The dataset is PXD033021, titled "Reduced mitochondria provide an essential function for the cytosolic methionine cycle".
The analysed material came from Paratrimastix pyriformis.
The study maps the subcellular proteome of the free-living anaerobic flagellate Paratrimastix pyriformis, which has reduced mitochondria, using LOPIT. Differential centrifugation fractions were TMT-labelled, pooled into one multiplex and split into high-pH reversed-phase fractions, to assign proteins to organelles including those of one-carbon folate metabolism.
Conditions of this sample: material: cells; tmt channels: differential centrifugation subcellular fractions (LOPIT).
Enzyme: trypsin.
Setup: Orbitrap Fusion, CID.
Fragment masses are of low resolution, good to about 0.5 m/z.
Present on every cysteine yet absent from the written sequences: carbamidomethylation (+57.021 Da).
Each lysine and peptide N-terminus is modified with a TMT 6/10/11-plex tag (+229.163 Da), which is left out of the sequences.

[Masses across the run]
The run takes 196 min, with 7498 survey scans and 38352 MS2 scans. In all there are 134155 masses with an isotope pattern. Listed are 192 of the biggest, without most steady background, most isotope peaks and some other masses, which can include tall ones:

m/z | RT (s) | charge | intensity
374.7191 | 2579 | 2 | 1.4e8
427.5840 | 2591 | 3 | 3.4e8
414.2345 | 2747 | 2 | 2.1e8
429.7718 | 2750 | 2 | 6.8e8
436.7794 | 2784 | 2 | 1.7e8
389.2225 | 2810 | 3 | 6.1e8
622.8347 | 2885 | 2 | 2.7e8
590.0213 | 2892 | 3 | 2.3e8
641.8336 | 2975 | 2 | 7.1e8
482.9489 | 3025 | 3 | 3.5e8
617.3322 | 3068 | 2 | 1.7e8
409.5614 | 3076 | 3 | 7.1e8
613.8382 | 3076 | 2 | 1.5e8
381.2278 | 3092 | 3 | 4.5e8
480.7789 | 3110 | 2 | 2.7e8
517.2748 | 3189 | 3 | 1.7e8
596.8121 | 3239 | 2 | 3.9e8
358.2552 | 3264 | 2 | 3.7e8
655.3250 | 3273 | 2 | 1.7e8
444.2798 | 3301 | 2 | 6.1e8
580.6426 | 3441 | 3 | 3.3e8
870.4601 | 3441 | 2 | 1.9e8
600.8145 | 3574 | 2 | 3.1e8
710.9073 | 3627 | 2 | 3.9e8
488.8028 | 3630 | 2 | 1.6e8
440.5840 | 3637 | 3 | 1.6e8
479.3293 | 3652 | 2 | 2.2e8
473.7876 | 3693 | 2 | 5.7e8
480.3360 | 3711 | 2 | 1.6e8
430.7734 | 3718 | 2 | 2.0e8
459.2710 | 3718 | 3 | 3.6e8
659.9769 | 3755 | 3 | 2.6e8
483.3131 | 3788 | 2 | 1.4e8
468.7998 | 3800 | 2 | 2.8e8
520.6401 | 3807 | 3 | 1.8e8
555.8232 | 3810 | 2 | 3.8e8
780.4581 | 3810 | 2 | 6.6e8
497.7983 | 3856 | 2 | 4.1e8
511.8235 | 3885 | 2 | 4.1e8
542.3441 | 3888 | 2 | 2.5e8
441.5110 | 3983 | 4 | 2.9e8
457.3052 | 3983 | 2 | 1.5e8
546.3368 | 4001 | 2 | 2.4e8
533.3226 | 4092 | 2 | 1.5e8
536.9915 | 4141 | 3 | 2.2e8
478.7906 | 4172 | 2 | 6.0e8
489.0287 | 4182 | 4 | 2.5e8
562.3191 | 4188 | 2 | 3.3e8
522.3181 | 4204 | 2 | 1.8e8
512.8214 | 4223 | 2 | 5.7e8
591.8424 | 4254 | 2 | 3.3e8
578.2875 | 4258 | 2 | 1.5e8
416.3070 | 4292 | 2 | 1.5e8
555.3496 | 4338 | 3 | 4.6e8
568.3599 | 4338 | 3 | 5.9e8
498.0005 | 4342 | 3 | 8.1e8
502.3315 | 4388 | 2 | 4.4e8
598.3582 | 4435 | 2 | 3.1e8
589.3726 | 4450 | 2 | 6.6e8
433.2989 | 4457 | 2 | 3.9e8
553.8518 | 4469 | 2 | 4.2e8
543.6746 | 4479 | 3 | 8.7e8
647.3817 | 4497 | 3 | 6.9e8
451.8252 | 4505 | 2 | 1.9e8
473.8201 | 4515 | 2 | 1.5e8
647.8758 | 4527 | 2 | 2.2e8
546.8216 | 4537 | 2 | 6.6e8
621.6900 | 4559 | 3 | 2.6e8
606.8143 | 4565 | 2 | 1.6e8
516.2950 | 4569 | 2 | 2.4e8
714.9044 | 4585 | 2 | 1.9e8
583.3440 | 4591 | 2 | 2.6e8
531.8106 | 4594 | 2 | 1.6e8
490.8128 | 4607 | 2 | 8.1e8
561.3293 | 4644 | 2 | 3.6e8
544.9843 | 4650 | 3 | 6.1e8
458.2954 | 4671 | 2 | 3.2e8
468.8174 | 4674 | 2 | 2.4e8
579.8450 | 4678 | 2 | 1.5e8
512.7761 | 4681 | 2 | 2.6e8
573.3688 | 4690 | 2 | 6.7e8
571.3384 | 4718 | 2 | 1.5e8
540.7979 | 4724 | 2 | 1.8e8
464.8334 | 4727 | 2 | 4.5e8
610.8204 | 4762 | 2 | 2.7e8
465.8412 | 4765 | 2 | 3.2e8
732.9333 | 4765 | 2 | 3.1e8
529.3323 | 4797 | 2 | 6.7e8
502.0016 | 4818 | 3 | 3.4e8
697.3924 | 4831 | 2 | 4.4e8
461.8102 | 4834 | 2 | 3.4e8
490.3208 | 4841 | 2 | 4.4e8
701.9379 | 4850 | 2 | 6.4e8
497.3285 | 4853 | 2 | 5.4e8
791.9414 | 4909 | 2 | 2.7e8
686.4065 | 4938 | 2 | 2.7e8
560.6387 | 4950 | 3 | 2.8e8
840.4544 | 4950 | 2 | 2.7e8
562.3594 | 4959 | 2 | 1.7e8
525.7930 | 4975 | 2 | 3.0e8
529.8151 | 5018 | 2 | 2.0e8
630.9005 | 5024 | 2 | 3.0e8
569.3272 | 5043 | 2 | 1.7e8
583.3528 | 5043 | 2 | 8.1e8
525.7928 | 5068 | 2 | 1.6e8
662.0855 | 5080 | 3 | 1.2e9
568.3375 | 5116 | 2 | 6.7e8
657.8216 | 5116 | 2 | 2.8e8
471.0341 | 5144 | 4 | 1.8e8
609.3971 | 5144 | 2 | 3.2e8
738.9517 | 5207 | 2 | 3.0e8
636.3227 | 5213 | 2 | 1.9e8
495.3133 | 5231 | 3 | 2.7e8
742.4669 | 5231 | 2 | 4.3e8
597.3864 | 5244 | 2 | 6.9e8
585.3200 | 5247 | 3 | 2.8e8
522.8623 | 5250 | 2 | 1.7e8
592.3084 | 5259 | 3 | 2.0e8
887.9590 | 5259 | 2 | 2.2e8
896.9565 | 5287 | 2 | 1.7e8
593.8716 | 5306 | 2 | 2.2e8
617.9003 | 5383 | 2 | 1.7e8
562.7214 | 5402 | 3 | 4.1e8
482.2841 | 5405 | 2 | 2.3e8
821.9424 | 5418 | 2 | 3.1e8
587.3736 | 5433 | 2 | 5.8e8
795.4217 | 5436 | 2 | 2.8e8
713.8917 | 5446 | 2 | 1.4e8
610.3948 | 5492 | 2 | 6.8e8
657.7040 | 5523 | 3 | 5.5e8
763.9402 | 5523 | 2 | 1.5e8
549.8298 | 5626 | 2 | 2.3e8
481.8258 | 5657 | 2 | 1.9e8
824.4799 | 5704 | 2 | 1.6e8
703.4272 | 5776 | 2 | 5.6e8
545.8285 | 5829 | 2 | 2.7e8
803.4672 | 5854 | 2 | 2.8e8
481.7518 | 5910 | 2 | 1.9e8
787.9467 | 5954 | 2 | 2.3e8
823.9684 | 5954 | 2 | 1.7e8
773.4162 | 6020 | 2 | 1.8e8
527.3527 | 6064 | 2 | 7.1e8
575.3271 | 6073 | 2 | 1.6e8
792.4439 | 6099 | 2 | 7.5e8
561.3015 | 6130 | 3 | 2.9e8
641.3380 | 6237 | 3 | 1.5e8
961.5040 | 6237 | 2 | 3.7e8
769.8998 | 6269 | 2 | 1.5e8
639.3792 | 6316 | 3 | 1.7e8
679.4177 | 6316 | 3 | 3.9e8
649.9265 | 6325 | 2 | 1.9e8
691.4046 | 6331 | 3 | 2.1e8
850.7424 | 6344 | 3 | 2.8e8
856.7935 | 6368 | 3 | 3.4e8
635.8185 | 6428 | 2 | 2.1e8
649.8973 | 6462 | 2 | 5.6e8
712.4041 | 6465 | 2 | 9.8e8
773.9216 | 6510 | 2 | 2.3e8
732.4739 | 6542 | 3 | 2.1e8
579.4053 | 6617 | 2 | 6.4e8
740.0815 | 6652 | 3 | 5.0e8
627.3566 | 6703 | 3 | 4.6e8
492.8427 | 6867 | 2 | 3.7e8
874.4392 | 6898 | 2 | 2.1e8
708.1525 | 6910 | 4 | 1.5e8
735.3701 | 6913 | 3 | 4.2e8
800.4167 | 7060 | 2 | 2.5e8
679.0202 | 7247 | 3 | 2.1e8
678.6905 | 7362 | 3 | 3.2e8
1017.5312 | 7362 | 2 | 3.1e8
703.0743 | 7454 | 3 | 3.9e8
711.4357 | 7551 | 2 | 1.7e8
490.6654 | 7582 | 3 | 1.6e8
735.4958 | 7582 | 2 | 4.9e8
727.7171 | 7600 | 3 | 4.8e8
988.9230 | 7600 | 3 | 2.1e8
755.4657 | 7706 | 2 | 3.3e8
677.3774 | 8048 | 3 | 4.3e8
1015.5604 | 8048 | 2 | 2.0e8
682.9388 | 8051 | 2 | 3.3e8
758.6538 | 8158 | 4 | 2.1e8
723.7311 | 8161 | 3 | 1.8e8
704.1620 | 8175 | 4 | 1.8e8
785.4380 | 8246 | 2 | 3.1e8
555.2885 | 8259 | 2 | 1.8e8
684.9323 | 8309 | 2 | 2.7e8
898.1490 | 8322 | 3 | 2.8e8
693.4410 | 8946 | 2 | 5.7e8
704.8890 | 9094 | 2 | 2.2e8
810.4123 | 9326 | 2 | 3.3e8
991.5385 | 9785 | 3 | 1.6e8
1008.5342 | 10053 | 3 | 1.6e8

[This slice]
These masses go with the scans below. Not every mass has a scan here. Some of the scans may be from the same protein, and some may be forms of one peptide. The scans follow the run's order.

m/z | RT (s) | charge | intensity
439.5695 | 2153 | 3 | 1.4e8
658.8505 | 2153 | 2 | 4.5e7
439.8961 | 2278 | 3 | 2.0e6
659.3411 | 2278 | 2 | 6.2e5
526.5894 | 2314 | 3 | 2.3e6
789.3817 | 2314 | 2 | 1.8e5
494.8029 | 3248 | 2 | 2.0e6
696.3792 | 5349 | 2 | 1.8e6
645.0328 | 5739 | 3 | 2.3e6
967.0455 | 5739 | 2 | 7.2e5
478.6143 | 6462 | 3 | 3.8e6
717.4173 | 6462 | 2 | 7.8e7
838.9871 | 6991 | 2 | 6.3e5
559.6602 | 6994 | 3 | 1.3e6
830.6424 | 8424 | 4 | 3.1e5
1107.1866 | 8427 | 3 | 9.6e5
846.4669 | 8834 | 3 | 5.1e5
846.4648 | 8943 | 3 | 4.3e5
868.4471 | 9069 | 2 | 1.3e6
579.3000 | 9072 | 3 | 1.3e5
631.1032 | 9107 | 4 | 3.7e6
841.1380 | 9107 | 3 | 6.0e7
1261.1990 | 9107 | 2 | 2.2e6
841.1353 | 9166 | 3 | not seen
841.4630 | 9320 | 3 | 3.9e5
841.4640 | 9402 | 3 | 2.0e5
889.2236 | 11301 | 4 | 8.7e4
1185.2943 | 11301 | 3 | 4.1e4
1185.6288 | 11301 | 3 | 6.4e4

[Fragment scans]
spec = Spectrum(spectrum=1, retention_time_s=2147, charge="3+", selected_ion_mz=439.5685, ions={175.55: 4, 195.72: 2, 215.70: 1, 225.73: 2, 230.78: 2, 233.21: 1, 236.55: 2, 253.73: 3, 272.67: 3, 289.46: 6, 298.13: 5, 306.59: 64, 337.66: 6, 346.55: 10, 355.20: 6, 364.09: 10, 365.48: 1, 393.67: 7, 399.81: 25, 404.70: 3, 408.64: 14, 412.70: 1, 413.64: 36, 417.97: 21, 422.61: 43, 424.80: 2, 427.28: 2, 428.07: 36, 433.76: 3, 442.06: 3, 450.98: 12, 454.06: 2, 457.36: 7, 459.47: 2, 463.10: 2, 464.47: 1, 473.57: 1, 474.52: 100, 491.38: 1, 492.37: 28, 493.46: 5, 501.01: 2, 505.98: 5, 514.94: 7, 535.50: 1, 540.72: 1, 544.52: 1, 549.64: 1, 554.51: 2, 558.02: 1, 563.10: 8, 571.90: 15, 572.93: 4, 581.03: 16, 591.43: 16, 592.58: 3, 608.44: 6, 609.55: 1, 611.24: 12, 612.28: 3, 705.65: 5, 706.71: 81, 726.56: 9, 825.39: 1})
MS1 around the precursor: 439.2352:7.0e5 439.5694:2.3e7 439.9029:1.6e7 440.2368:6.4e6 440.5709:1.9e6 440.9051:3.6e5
Explained peaks:
* 289.46 = y2
* 474.52 = y4
* 306.59 = y5(2+)
* 726.56 = y6
* 364.09 = y6(2+)
* 413.64 = y7(2+)
* 463.10 = y8(2+)
* 492.37 = b2
* 591.43 = b3
* 706.71 = b4
* 422.61 = b5(2+)
* 450.98 = b6(2+)
* 514.94 = b7(2+)
* 571.90 = b8(2+)
* 493.46 = b2 isotope
* 592.58 = b3 isotope
Top candidate: YVVDHGQNR, probability 99%

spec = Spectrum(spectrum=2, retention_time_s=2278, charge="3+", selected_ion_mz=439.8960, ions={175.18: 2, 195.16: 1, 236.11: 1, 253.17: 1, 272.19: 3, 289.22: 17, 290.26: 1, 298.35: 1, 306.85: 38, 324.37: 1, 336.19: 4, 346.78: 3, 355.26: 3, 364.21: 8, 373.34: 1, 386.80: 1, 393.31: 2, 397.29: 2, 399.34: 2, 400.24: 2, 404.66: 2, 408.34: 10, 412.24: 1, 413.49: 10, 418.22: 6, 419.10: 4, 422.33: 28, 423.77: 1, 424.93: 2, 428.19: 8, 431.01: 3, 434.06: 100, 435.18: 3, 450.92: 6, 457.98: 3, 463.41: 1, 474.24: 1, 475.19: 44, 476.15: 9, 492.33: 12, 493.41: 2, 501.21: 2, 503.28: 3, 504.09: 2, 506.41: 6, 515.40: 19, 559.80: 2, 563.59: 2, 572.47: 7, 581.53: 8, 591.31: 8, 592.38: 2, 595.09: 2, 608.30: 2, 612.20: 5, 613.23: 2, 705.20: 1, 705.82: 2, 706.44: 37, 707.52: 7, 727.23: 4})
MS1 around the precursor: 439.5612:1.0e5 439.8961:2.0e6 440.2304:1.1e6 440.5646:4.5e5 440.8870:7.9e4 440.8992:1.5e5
Relative to scan 1, this peptide measures about 0.98 Da heavier. The peaks in common include that scan's b3, b4, b5(2+), b6(2+), b7(2+), y2, y5(2+) and y6(2+).
Explained peaks:
* 175.18 = y1
* 289.22 = y2
* 418.22 = y3
* 475.19 = y4
* 612.20 = y5
* 306.85 = y5(2+)
* 727.23 = y6
* 364.21 = y6(2+)
* 393.31 = b1
* 492.33 = b2
* 591.31 = b3
* 706.44 = b4
* 422.33 = b5(2+)
* 450.92 = b6(2+)
* 515.40 = b7(2+)
* 572.47 = b8(2+)
* 413.49 = b5-H2O(2+) or y7(2+)
* 434.06 = precursor-H2O(3+)
* 476.15 = y4 isotope
* 493.41 = b2 isotope
* 592.38 = b3 isotope
* 613.23 = y5 isotope
* 707.52 = b4 isotope
Top candidate: YVVDHGQ[+0.9840]NR, probability 95%

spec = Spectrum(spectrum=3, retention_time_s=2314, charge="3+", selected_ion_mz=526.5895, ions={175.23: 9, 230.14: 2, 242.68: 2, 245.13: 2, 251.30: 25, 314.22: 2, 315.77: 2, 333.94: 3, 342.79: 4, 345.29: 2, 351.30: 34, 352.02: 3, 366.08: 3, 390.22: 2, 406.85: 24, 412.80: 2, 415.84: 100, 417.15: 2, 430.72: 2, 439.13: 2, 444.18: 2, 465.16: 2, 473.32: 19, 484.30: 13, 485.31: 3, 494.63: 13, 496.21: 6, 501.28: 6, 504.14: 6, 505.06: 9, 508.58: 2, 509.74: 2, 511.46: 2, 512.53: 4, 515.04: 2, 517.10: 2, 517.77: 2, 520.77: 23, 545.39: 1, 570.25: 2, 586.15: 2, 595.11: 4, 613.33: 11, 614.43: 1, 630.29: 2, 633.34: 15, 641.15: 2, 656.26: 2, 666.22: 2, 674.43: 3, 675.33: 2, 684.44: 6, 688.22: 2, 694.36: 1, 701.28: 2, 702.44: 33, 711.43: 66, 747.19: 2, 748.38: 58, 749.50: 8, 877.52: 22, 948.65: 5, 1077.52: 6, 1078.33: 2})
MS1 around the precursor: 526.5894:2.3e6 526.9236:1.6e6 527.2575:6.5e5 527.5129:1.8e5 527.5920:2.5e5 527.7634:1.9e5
Explained peaks:
* 175.23 = y1
* 501.28 = y4
* 251.30 = y4(2+)
* 630.29 = y5
* 315.77 = y5(2+)
* 351.30 = y6(2+)
* 415.84 = y7(2+)
* 473.32 = y8(2+)
* 595.11 = y10(2+)
* 390.22 = b1
* 504.14 = b2
* 633.34 = b3
* 748.38 = b4
* 877.52 = b5
* 948.65 = b6
* 1077.52 = b7
* 702.44 = b10(2+)
* 314.22 = y2-NH3
* 484.30 = y4-NH3
* 613.33 = y5-NH3
* 684.44 = y6-NH3
* 406.85 = y7-H2O(2+)
* 520.77 = precursor-H2O(3+)
* 485.31 = y4-NH3 isotope
* 614.43 = y5-NH3 isotope
* 749.50 = b4 isotope
* 1078.33 = b7 isotope
Top candidate: CNEDEAEGLRR, probability 99%

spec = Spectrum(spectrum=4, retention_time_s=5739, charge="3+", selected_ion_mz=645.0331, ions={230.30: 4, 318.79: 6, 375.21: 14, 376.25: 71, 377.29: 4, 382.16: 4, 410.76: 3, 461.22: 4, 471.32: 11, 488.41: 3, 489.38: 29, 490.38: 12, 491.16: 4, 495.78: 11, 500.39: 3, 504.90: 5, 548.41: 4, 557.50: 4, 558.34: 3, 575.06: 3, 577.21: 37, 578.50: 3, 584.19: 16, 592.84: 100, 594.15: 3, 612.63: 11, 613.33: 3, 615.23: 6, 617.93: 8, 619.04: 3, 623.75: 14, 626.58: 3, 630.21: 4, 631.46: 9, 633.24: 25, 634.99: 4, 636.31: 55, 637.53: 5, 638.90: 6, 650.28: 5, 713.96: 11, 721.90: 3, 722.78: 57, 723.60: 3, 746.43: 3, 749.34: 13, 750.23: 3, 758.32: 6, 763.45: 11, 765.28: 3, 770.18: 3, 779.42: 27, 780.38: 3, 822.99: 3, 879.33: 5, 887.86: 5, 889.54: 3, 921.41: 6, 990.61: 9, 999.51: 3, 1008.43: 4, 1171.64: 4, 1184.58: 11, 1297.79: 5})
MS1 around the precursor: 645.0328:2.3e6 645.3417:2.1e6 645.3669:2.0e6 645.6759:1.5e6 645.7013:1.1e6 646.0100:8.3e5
Explained peaks:
* 376.25 = y1
* 489.38 = y2
* 636.31 = y3
* 318.79 = y3(2+)
* 749.34 = y4
* 375.21 = y4(2+)
* 410.76 = y5(2+)
* 471.32 = b3
* 615.23 = b5
* 999.51 = b9
* 500.39 = b9(2+)
* 1184.58 = b11
* 592.84 = b11(2+)
* 1297.79 = b12
* 722.78 = b13(2+)
* 779.42 = b14(2+)
* 382.16 = b2-H2O
* 548.41 = b10-H2O(2+)
* 713.96 = b13-H2O(2+)
* 584.19 = b11-H2O(2+) or b11-NH3(2+)
* 377.29 = y1 isotope
* 490.38 = y2 isotope
* 750.23 = y4 isotope
Top candidate: GLASGPGTENAIM[+15.9949]IK, probability 99%

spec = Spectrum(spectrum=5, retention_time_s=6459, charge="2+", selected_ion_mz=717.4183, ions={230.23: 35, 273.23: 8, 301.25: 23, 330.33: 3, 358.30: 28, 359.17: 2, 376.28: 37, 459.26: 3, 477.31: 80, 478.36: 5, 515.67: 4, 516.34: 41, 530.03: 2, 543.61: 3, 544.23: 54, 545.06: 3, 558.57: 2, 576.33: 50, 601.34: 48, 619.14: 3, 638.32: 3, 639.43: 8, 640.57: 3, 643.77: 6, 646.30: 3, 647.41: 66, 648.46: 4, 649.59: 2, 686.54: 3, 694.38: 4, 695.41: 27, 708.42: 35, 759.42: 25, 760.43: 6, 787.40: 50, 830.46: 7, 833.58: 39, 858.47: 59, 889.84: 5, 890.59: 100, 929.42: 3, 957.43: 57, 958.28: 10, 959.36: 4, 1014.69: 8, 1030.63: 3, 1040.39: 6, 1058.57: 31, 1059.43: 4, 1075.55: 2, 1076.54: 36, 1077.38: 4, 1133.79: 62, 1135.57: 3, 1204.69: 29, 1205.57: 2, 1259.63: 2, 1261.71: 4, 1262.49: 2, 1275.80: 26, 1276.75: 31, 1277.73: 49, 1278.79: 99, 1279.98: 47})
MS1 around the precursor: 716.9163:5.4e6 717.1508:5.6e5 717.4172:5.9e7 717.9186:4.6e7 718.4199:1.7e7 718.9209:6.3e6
Explained peaks:
* 376.28 = y1
* 477.31 = y2
* 576.33 = y3
* 647.41 = y4
* 833.58 = y5
* 890.59 = y6
* 1076.54 = y7
* 1133.79 = y8
* 301.25 = b1
* 358.30 = b2
* 544.23 = b3
* 601.34 = b4
* 787.40 = b5
* 858.47 = b6
* 957.43 = b7
* 1058.57 = b8
* 459.26 = y2-H2O
* 273.23 = a1
* 330.33 = a2
* 516.34 = a3
* 759.42 = a5
* 830.46 = a6
* 1030.63 = a8
* 708.42 = precursor-H2O(2+)
* 478.36 = y2 isotope
* 545.06 = b3 isotope
* 648.46 = y4 isotope
* 958.28 = b7 isotope
* 1059.43 = b8 isotope
* 1077.38 = y7 isotope
Top candidate: AGWGWAVTK, probability 99%

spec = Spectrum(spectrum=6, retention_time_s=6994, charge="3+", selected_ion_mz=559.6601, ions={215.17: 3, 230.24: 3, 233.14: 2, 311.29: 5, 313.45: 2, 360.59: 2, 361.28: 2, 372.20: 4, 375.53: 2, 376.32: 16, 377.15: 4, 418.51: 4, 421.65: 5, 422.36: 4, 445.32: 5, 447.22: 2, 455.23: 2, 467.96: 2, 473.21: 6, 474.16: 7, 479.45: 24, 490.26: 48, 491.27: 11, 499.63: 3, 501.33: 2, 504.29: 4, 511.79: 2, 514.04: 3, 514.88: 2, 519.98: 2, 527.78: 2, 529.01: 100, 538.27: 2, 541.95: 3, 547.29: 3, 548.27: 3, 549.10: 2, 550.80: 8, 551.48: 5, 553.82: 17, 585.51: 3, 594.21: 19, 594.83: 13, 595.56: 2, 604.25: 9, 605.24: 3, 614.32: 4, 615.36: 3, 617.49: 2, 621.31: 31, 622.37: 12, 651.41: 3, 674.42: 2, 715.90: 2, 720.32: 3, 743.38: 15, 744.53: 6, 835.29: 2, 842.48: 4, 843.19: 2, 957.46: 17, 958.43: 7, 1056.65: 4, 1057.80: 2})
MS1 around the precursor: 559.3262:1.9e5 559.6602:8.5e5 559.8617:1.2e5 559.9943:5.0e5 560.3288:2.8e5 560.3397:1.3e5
Explained peaks:
* 376.32 = y1
* 490.26 = y2
* 621.31 = y3
* 720.32 = y4
* 501.33 = b3
* 614.32 = b4
* 743.38 = b5
* 372.20 = b5(2+)
* 842.48 = b6
* 957.46 = b7
* 479.45 = b7(2+)
* 1056.65 = b8
* 529.01 = b8(2+)
* 594.21 = b9(2+)
* 651.41 = b10(2+)
* 604.25 = y3-NH3
* 553.82 = precursor-H2O(3+)
* 377.15 = y1 isotope
* 491.27 = y2 isotope
* 605.24 = y3-NH3 isotope
* 622.37 = y3 isotope
* 744.53 = b5 isotope
* 958.43 = b7 isotope
* 1057.80 = b8 isotope
Top candidate: VTALEVDVMNK, probability 99%

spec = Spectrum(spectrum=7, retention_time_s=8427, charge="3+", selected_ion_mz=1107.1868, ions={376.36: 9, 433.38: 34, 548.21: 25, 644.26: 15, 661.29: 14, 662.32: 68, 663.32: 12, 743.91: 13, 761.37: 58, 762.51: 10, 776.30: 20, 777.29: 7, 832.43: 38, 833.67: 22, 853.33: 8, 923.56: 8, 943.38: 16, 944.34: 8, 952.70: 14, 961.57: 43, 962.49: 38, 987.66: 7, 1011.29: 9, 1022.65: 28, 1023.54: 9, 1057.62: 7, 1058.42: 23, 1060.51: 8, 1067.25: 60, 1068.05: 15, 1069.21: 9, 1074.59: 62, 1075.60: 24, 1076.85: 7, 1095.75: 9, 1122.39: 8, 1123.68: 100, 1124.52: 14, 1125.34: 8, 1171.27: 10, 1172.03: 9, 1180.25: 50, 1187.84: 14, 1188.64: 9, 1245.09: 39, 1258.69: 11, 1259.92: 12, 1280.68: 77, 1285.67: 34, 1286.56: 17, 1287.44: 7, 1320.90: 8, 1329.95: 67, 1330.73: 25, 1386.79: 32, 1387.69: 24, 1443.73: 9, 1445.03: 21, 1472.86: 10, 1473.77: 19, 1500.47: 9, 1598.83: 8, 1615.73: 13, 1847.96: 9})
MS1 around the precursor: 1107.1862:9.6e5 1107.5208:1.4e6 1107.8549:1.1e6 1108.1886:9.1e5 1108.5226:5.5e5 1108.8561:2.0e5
Explained peaks:
* 376.36 = y1
* 433.38 = y2
* 662.32 = y4
* 761.37 = y5
* 832.43 = y6
* 961.57 = y7
* 1074.59 = y8
* 1187.84 = y9
* 1258.69 = y10
* 1473.77 = y13
* 853.33 = y15(2+)
* 661.29 = b4
* 776.30 = b5
* 1122.39 = b7
* 1285.67 = b8
* 1443.73 = b10
* 1500.47 = b11
* 1615.73 = b12
* 952.70 = b15(2+)
* 1067.25 = b18(2+)
* 1123.68 = b19(2+)
* 1180.25 = b20(2+)
* 1472.86 = b26(2+)
* 1057.62 = y8-NH3
* 1022.65 = b17-H2O(2+)
* 548.21 = y3 or b3
* 644.26 = y4-H2O or b4-NH3
* 943.38 = b15-H2O(2+) or y7-H2O
* 1386.79 = y24(2+) or b24(2+)
* 663.32 = y4 isotope
* 762.51 = y5 isotope
* 777.29 = b5 isotope
* 1075.60 = y8 isotope
* 1188.64 = y9 isotope
* 1286.56 = b8 isotope
Top candidate: CTGLDWCYTGGDCAGSAAIIEAVNDGK, probability 99%

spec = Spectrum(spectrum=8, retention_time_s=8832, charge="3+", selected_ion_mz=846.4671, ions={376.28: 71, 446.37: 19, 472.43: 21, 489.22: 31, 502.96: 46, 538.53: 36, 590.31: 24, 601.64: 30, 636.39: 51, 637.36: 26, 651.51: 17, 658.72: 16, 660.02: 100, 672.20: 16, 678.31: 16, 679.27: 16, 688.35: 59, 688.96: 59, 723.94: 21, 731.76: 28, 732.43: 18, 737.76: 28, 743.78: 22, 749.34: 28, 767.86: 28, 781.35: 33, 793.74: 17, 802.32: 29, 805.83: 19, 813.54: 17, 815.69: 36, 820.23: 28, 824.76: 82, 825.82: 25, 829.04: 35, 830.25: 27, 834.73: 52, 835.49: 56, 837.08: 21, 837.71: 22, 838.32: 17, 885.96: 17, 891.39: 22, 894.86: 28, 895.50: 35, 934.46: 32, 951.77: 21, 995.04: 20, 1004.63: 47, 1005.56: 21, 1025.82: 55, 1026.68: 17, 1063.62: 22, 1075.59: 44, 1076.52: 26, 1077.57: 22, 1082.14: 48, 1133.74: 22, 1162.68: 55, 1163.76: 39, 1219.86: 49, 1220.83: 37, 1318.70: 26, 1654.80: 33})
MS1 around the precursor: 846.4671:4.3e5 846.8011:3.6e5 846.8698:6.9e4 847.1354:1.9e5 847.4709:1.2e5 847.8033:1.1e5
Against scan 4, this peptide measures about 604.30 Da heavier. Shared peaks include scan 4's y1, y2 and y3. Moved by the same mass, divided by the ion's charge: that scan's b3 to 1075.59 (b8 here), b9(2+) to 802.32 (b14(2+) here), b11(2+) to 894.86 (b16(2+) here).
Explained peaks:
* 376.28 = y1
* 489.22 = y2
* 636.39 = y3
* 934.46 = y6
* 1063.62 = y7
* 1318.70 = y10
* 660.02 = y10(2+)
* 688.35 = y11(2+)
* 731.76 = y12(2+)
* 767.86 = y13(2+)
* 590.31 = b3
* 891.39 = b6
* 446.37 = b6(2+)
* 1004.63 = b7
* 502.96 = b7(2+)
* 1075.59 = b8
* 1162.68 = b9
* 737.76 = b13(2+)
* 802.32 = b14(2+)
* 894.86 = b16(2+)
* 951.77 = b17(2+)
* 472.43 = y2-NH3
* 885.96 = b16-H2O(2+)
* 637.36 = y3 isotope
* 1005.56 = b7 isotope
* 1076.52 = b8 isotope
* 1163.76 = b9 isotope
Top candidate: FVNPFGLASGPGTENAIM[+15.9949]IK, probability 99%

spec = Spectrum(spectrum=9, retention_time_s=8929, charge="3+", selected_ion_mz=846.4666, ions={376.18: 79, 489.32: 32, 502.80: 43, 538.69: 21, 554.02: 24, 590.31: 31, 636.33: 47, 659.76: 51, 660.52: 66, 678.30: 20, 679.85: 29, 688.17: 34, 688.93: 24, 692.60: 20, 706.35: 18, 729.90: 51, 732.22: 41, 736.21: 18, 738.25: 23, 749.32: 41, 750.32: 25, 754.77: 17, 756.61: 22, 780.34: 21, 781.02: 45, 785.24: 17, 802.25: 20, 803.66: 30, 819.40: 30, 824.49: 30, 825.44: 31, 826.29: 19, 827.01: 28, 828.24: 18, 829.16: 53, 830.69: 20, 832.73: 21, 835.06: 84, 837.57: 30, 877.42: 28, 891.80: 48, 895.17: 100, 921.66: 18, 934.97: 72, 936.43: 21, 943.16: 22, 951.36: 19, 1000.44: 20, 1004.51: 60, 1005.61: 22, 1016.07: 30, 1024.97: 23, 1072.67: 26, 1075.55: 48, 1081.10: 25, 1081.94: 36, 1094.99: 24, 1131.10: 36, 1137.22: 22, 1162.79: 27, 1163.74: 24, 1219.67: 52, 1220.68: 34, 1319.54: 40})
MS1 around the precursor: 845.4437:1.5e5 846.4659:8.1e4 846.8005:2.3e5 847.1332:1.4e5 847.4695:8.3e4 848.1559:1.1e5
Same precursor as scan 8, but 2 min later. The peaks in common include that scan's b16(2+), b17(2+), y1, y2, y3, y10(2+), y11(2+) and y12(2+).
Explained peaks:
* 376.18 = y1
* 489.32 = y2
* 636.33 = y3
* 749.32 = y4
* 659.76 = y10(2+)
* 688.17 = y11(2+)
* 732.22 = y12(2+)
* 1081.10 = y19(2+)
* 590.31 = b3
* 1004.51 = b7
* 1075.55 = b8
* 1219.67 = b10
* 802.25 = b14(2+)
* 895.17 = b16(2+)
* 951.36 = b17(2+)
* 1024.97 = b18(2+)
* 1081.94 = b19(2+)
* 678.30 = b12-H2O(2+)
* 1016.07 = b18-H2O(2+)
* 750.32 = y4 isotope
* 1005.61 = b7 isotope
* 1220.68 = b10 isotope
Top candidate: FVNPFGLASGPGTENAIM[+15.9949]IK, probability 99%

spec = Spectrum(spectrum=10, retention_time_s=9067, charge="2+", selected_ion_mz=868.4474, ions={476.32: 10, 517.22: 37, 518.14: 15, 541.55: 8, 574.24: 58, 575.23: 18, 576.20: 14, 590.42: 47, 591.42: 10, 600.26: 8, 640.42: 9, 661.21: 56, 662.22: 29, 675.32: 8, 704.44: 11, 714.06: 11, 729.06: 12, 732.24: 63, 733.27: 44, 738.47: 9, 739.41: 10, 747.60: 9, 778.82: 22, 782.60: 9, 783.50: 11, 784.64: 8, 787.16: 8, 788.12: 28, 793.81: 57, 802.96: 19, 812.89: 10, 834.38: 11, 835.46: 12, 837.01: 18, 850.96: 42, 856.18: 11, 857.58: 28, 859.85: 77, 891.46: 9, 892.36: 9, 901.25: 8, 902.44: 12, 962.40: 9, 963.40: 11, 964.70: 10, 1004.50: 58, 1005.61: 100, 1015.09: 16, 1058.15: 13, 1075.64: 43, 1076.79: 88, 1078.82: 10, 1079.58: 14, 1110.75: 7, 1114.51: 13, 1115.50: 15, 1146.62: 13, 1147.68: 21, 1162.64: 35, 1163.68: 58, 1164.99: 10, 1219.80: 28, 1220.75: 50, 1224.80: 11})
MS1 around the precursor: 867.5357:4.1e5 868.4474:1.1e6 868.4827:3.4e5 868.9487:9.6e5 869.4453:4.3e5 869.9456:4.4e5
Compared with scan 9, the neutral mass is about 801.50 Da lighter. The peaks in common include that scan's b3, b7, b8 and b10.
Explained peaks:
* 517.22 = y5
* 574.24 = y6
* 661.21 = y7
* 732.24 = y8
* 902.44 = y10
* 1146.62 = y12
* 476.32 = b2
* 590.42 = b3
* 834.38 = b5
* 891.46 = b6
* 1004.50 = b7
* 1075.64 = b8
* 1162.64 = b9
* 1219.80 = b10
* 859.85 = precursor-H2O(2+)
* 518.14 = y5 isotope
* 575.23 = y6 isotope
* 591.42 = b3 isotope
* 662.22 = y7 isotope
Top candidate: FVNPFGLASGPGTEN, probability 99%

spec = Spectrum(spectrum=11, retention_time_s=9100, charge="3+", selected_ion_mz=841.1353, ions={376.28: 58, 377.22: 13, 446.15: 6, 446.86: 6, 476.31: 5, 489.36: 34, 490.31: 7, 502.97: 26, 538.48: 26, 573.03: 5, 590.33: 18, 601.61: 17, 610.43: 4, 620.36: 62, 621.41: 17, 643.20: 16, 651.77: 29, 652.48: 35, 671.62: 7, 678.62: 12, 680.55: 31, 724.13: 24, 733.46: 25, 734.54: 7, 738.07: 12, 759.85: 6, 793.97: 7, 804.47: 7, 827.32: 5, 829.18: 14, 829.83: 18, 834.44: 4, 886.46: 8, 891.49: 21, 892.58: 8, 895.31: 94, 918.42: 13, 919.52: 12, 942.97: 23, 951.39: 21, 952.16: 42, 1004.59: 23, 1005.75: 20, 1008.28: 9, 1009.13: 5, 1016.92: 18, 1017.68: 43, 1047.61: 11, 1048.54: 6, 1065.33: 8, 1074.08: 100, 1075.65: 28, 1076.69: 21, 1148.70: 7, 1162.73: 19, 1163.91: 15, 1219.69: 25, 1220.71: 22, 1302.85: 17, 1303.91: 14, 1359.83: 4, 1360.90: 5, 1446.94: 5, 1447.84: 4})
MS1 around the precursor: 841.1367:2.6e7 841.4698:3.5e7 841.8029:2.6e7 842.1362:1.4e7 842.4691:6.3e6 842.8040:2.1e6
Compared with scan 9, the neutral mass is about 15.99 Da lighter. Shared peaks include that scan's b3, b7, b8, b10, b16(2+), b17(2+), y1 and y2. Moved by the same mass, divided by the ion's charge: that scan's b18(2+) to 1016.92, y3 to 620.36, y4 to 733.46, y10(2+) to 651.77, y11(2+) to 680.55.
Explained peaks:
* 376.28 = y1
* 489.36 = y2
* 620.36 = y3
* 733.46 = y4
* 804.47 = y5
* 1047.61 = y7
* 1148.70 = y8
* 1302.85 = y10
* 651.77 = y10(2+)
* 1359.83 = y11
* 680.55 = y11(2+)
* 724.13 = y12(2+)
* 476.31 = b2
* 590.33 = b3
* 834.44 = b5
* 891.49 = b6
* 1004.59 = b7
* 502.97 = b7(2+)
* 1075.65 = b8
* 538.48 = b8(2+)
* 1162.73 = b9
* 1219.69 = b10
* 610.43 = b10(2+)
* 738.07 = b13(2+)
* 895.31 = b16(2+)
* 951.39 = b17(2+)
* 1016.92 = b18(2+)
* 678.62 = b12-H2O(2+)
* 918.42 = y6 or y16(2+)
* 490.31 = y2 isotope
* 621.41 = y3 isotope
* 734.54 = y4 isotope
* 892.58 = b6 isotope
* 1048.54 = y7 isotope
* 1076.69 = b8 isotope
* 1163.91 = b9 isotope
* 1220.71 = b10 isotope
* 1303.91 = y10 isotope
* 1360.90 = y11 isotope
Top candidate: FVNPFGLASGPGTENAIMIK, probability 99%

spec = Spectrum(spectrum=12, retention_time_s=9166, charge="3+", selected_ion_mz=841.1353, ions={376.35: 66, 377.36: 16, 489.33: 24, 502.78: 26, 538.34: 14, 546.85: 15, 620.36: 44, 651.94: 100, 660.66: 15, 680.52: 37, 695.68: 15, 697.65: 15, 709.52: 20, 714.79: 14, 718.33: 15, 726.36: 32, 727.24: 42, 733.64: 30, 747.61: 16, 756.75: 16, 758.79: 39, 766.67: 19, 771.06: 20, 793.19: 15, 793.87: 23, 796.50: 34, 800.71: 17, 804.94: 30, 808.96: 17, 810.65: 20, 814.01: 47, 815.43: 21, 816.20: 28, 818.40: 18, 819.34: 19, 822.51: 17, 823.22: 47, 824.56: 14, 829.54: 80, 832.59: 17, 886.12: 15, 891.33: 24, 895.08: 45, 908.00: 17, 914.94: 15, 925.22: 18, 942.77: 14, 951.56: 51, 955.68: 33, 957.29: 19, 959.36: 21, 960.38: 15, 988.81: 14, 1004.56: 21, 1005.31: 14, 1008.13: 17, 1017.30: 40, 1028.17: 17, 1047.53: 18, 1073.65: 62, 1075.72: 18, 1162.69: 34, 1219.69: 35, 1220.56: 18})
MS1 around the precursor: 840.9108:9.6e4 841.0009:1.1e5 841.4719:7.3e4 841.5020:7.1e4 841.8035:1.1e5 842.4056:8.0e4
Same precursor as scan 11. Shared peaks include that scan's b18(2+), y1, y2, y3, y4, y7, y10(2+) and y11(2+).
Explained peaks:
* 376.35 = y1
* 489.33 = y2
* 620.36 = y3
* 733.64 = y4
* 1047.53 = y7
* 651.94 = y10(2+)
* 680.52 = y11(2+)
* 816.20 = y14(2+)
* 891.33 = b6
* 1004.56 = b7
* 1075.72 = b8
* 1162.69 = b9
* 1219.69 = b10
* 895.08 = b16(2+)
* 951.56 = b17(2+)
* 1017.30 = b18(2+)
* 886.12 = b16-H2O(2+)
* 942.77 = b17-H2O(2+)
* 1008.13 = b18-H2O(2+)
* 1220.56 = b10 isotope
Top candidate: FVNPFGLASGPGTENAIMIK, probability 99%

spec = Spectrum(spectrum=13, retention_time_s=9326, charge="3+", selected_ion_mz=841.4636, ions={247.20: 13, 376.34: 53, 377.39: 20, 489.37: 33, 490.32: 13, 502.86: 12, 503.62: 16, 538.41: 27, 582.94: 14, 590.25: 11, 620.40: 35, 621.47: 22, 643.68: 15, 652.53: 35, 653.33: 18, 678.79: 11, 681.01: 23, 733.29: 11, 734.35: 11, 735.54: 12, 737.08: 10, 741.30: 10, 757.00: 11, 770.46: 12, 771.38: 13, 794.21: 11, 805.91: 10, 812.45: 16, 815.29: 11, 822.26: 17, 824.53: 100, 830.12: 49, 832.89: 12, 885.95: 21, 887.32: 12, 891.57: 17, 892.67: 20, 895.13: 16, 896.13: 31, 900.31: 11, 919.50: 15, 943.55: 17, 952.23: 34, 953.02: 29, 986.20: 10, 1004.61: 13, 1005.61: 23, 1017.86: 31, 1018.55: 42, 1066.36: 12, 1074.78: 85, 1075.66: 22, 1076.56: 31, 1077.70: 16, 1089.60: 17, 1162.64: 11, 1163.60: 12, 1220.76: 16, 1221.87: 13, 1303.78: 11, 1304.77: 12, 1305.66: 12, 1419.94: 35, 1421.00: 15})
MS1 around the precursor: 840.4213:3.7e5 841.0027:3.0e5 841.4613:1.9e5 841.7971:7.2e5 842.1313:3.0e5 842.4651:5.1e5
Compared with scan 11, the neutral mass is about 0.98 Da heavier. Shared peaks include scan 11's b3, b6, b7, b9, y1, y2, y3 and y11(2+).
Explained peaks:
* 376.34 = y1
* 489.37 = y2
* 620.40 = y3
* 919.50 = y6
* 1303.78 = y10
* 652.53 = y10(2+)
* 681.01 = y11(2+)
* 590.25 = b3
* 891.57 = b6
* 1004.61 = b7
* 1162.64 = b9
* 952.23 = b17(2+)
* 1017.86 = b18(2+)
* 490.32 = y2 isotope
Top candidate: FVNPFGLASGPGTEN[+0.9840]AIMIK, probability 75%

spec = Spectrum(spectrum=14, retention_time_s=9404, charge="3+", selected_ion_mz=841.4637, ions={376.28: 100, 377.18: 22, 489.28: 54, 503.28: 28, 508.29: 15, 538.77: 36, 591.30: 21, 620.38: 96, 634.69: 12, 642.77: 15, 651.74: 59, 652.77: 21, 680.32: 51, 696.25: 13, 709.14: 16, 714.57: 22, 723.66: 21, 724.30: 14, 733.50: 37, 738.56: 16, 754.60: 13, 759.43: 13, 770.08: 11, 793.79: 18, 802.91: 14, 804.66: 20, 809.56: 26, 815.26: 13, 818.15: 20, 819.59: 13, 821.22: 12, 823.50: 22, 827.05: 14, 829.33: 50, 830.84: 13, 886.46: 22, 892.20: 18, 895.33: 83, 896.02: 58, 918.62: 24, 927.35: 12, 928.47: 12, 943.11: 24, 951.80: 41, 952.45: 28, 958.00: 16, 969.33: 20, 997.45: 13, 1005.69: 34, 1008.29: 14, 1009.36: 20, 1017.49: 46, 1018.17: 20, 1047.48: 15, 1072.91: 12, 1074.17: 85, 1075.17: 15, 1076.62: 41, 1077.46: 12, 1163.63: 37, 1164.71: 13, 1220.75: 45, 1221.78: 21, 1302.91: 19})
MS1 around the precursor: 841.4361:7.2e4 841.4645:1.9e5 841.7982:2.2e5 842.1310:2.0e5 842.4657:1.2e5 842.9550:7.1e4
Compared with scan 11, this peptide measures about 0.99 Da heavier. Shared peaks include that scan's y1, y2, y3, y4, y5, y7, y10(2+) and y11(2+).
Explained peaks:
* 376.28 = y1
* 489.28 = y2
* 620.38 = y3
* 733.50 = y4
* 804.66 = y5
* 918.62 = y6
* 1047.48 = y7
* 651.74 = y10(2+)
* 680.32 = y11(2+)
* 759.43 = y13(2+)
* 591.30 = b3
* 1005.69 = b7
* 1076.62 = b8
* 1163.63 = b9
* 1220.75 = b10
* 738.56 = b13(2+)
* 802.91 = b14(2+)
* 895.33 = b16(2+)
* 951.80 = b17(2+)
* 1017.49 = b18(2+)
* 886.46 = b16-H2O(2+)
* 943.11 = b17-H2O(2+)
* 1077.46 = b8 isotope
* 1164.71 = b9 isotope
* 1221.78 = b10 isotope
Top candidate: FVN[+0.9840]PFGLASGPGTENAIMIK, probability 95%

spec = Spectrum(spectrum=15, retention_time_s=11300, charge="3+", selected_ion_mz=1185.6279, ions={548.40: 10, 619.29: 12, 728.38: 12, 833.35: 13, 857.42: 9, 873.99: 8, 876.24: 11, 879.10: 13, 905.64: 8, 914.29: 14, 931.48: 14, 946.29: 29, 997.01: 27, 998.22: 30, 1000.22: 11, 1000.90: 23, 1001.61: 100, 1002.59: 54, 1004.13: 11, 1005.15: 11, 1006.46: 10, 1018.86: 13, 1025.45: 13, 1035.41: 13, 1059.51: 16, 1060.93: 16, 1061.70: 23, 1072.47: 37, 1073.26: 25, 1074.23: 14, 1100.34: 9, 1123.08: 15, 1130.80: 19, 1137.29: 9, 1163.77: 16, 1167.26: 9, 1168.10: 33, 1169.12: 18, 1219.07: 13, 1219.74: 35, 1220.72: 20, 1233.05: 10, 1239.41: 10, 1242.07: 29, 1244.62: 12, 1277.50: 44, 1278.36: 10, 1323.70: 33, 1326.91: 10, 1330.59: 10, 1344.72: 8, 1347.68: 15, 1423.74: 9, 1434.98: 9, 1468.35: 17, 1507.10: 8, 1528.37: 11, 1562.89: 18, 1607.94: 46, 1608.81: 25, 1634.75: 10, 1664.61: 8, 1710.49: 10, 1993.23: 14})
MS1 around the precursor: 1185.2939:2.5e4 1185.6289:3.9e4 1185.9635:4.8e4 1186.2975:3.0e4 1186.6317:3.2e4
Explained peaks:
* 619.29 = y3
* 833.35 = y5
* 1001.61 = y7
* 1072.47 = y8
* 1219.74 = y9
* 1423.74 = b9
* 1607.94 = b11
* 1993.23 = b15
* 997.01 = b15(2+)
* 1025.45 = b16(2+)
* 1060.93 = b17(2+)
* 1168.10 = b19(2+)
* 1242.07 = b20(2+)
* 1277.50 = b21(2+)
* 1468.35 = b25(2+)
* 931.48 = b14-H2O(2+)
* 1002.59 = y7 isotope
* 1220.72 = y9 isotope
* 1608.81 = b11 isotope
Top candidate: WIECDYIITALGSQIGADVFAPATIDQK selected as M+1, probability 90%

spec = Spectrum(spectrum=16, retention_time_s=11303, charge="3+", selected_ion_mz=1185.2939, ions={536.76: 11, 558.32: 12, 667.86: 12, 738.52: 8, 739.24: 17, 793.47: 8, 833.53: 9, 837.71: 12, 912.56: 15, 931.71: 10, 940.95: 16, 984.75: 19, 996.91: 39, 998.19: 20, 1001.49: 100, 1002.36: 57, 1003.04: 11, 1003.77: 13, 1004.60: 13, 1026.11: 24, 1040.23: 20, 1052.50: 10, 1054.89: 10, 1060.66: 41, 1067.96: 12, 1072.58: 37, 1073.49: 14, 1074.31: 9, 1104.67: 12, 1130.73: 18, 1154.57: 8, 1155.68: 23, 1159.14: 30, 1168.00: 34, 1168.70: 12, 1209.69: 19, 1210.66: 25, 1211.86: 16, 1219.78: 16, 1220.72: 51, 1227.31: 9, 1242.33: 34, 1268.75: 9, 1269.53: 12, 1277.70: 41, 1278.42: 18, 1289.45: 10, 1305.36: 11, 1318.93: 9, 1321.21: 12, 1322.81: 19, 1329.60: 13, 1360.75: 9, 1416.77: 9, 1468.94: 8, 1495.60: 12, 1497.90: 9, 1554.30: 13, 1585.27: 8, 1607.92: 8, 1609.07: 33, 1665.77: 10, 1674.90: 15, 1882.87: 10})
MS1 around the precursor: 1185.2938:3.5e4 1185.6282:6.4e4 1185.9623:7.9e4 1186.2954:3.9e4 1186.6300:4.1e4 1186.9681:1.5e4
Explained peaks:
* 833.53 = y5
* 1001.49 = y7
* 1072.58 = y8
* 1219.78 = y9
* 1318.93 = y10
* 1674.90 = y14
* 1209.69 = b7
* 1322.81 = b8
* 1607.92 = b11
* 940.95 = b14(2+)
* 996.91 = b15(2+)
* 1168.00 = b19(2+)
* 1416.77 = y11-NH3
* 1220.72 = y22-H2O(2+)
* 931.71 = b14-H2O(2+)
* 1159.14 = b19-H2O(2+)
* 1002.36 = y7 isotope
* 1073.49 = y8 isotope
Top candidate: WIECDYIITALGSQIGADVFAPATIDQK, probability 90%

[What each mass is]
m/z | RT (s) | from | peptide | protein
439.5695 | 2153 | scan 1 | YVVDHGQNR | dihydropyrimidine dehydrogenase (NADP(+)) (A0ABQ8UP25)
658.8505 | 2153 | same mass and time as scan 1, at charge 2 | YVVDHGQNR | dihydropyrimidine dehydrogenase (NADP(+)) (A0ABQ8UP25)
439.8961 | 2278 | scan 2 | YVVDHGQ[+0.9840]NR | dihydropyrimidine dehydrogenase (NADP(+)) (A0ABQ8UP25)
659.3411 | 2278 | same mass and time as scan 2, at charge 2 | YVVDHGQ[+0.9840]NR | dihydropyrimidine dehydrogenase (NADP(+)) (A0ABQ8UP25)
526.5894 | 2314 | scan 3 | CNEDEAEGLRR | dihydropyrimidine dehydrogenase (NADP(+)) (A0ABQ8UP25)
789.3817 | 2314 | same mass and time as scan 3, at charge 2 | CNEDEAEGLRR | dihydropyrimidine dehydrogenase (NADP(+)) (A0ABQ8UP25)
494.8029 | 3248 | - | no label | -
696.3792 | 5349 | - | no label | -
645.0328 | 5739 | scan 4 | GLASGPGTENAIM[+15.9949]IK | dihydropyrimidine dehydrogenase (NADP(+)) (A0ABQ8UP25)
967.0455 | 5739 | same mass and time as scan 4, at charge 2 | GLASGPGTENAIM[+15.9949]IK | dihydropyrimidine dehydrogenase (NADP(+)) (A0ABQ8UP25)
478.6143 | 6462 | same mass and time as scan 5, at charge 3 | AGWGWAVTK | dihydropyrimidine dehydrogenase (NADP(+)) (A0ABQ8UP25)
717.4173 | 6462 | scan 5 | AGWGWAVTK | dihydropyrimidine dehydrogenase (NADP(+)) (A0ABQ8UP25)
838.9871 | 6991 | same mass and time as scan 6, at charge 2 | VTALEVDVMNK | dihydropyrimidine dehydrogenase (NADP(+)) (A0ABQ8UP25)
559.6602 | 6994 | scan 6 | VTALEVDVMNK | dihydropyrimidine dehydrogenase (NADP(+)) (A0ABQ8UP25)
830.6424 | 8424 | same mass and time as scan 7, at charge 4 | CTGLDWCYTGGDCAGSAAIIEAVNDGK | dihydropyrimidine dehydrogenase (NADP(+)) (A0ABQ8UP25)
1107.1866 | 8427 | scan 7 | CTGLDWCYTGGDCAGSAAIIEAVNDGK | dihydropyrimidine dehydrogenase (NADP(+)) (A0ABQ8UP25)
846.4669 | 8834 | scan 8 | FVNPFGLASGPGTENAIM[+15.9949]IK | dihydropyrimidine dehydrogenase (NADP(+)) (A0ABQ8UP25)
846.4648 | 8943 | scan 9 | FVNPFGLASGPGTENAIM[+15.9949]IK | dihydropyrimidine dehydrogenase (NADP(+)) (A0ABQ8UP25)
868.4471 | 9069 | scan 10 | FVNPFGLASGPGTEN | dihydropyrimidine dehydrogenase (NADP(+)) (A0ABQ8UP25)
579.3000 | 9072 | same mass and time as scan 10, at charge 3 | FVNPFGLASGPGTEN | dihydropyrimidine dehydrogenase (NADP(+)) (A0ABQ8UP25)
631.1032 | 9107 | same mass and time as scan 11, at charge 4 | FVNPFGLASGPGTENAIMIK | dihydropyrimidine dehydrogenase (NADP(+)) (A0ABQ8UP25)
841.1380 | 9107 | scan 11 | FVNPFGLASGPGTENAIMIK | dihydropyrimidine dehydrogenase (NADP(+)) (A0ABQ8UP25)
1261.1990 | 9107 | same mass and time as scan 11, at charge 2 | FVNPFGLASGPGTENAIMIK | dihydropyrimidine dehydrogenase (NADP(+)) (A0ABQ8UP25)
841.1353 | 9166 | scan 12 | FVNPFGLASGPGTENAIMIK | dihydropyrimidine dehydrogenase (NADP(+)) (A0ABQ8UP25)
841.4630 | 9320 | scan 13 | FVNPFGLASGPGTEN[+0.9840]AIMIK (uncertain) | dihydropyrimidine dehydrogenase (NADP(+)) (A0ABQ8UP25), if the peptide is right
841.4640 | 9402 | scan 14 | FVN[+0.9840]PFGLASGPGTENAIMIK | dihydropyrimidine dehydrogenase (NADP(+)) (A0ABQ8UP25)
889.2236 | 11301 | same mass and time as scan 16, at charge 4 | WIECDYIITALGSQIGADVFAPATIDQK | dihydropyrimidine dehydrogenase (NADP(+)) (A0ABQ8UP25)
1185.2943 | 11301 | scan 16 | WIECDYIITALGSQIGADVFAPATIDQK | dihydropyrimidine dehydrogenase (NADP(+)) (A0ABQ8UP25)
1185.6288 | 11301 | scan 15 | WIECDYIITALGSQIGADVFAPATIDQK selected as M+1 | dihydropyrimidine dehydrogenase (NADP(+)) (A0ABQ8UP25)

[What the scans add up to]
- Scans 1, 2, 3, 4, 5, 6, 7, 8, 9, 10, 11, 12, 14, 15 and 16: 9 peptides of dihydropyrimidine dehydrogenase (NADP(+)) (PAPYR_2780, A0ABQ8UP25). These scans cover residues 366-376, 397-407, 413-449, 462-488, 534-553 and 558-566 of its 1051 residues. Scan 13 may belong here too.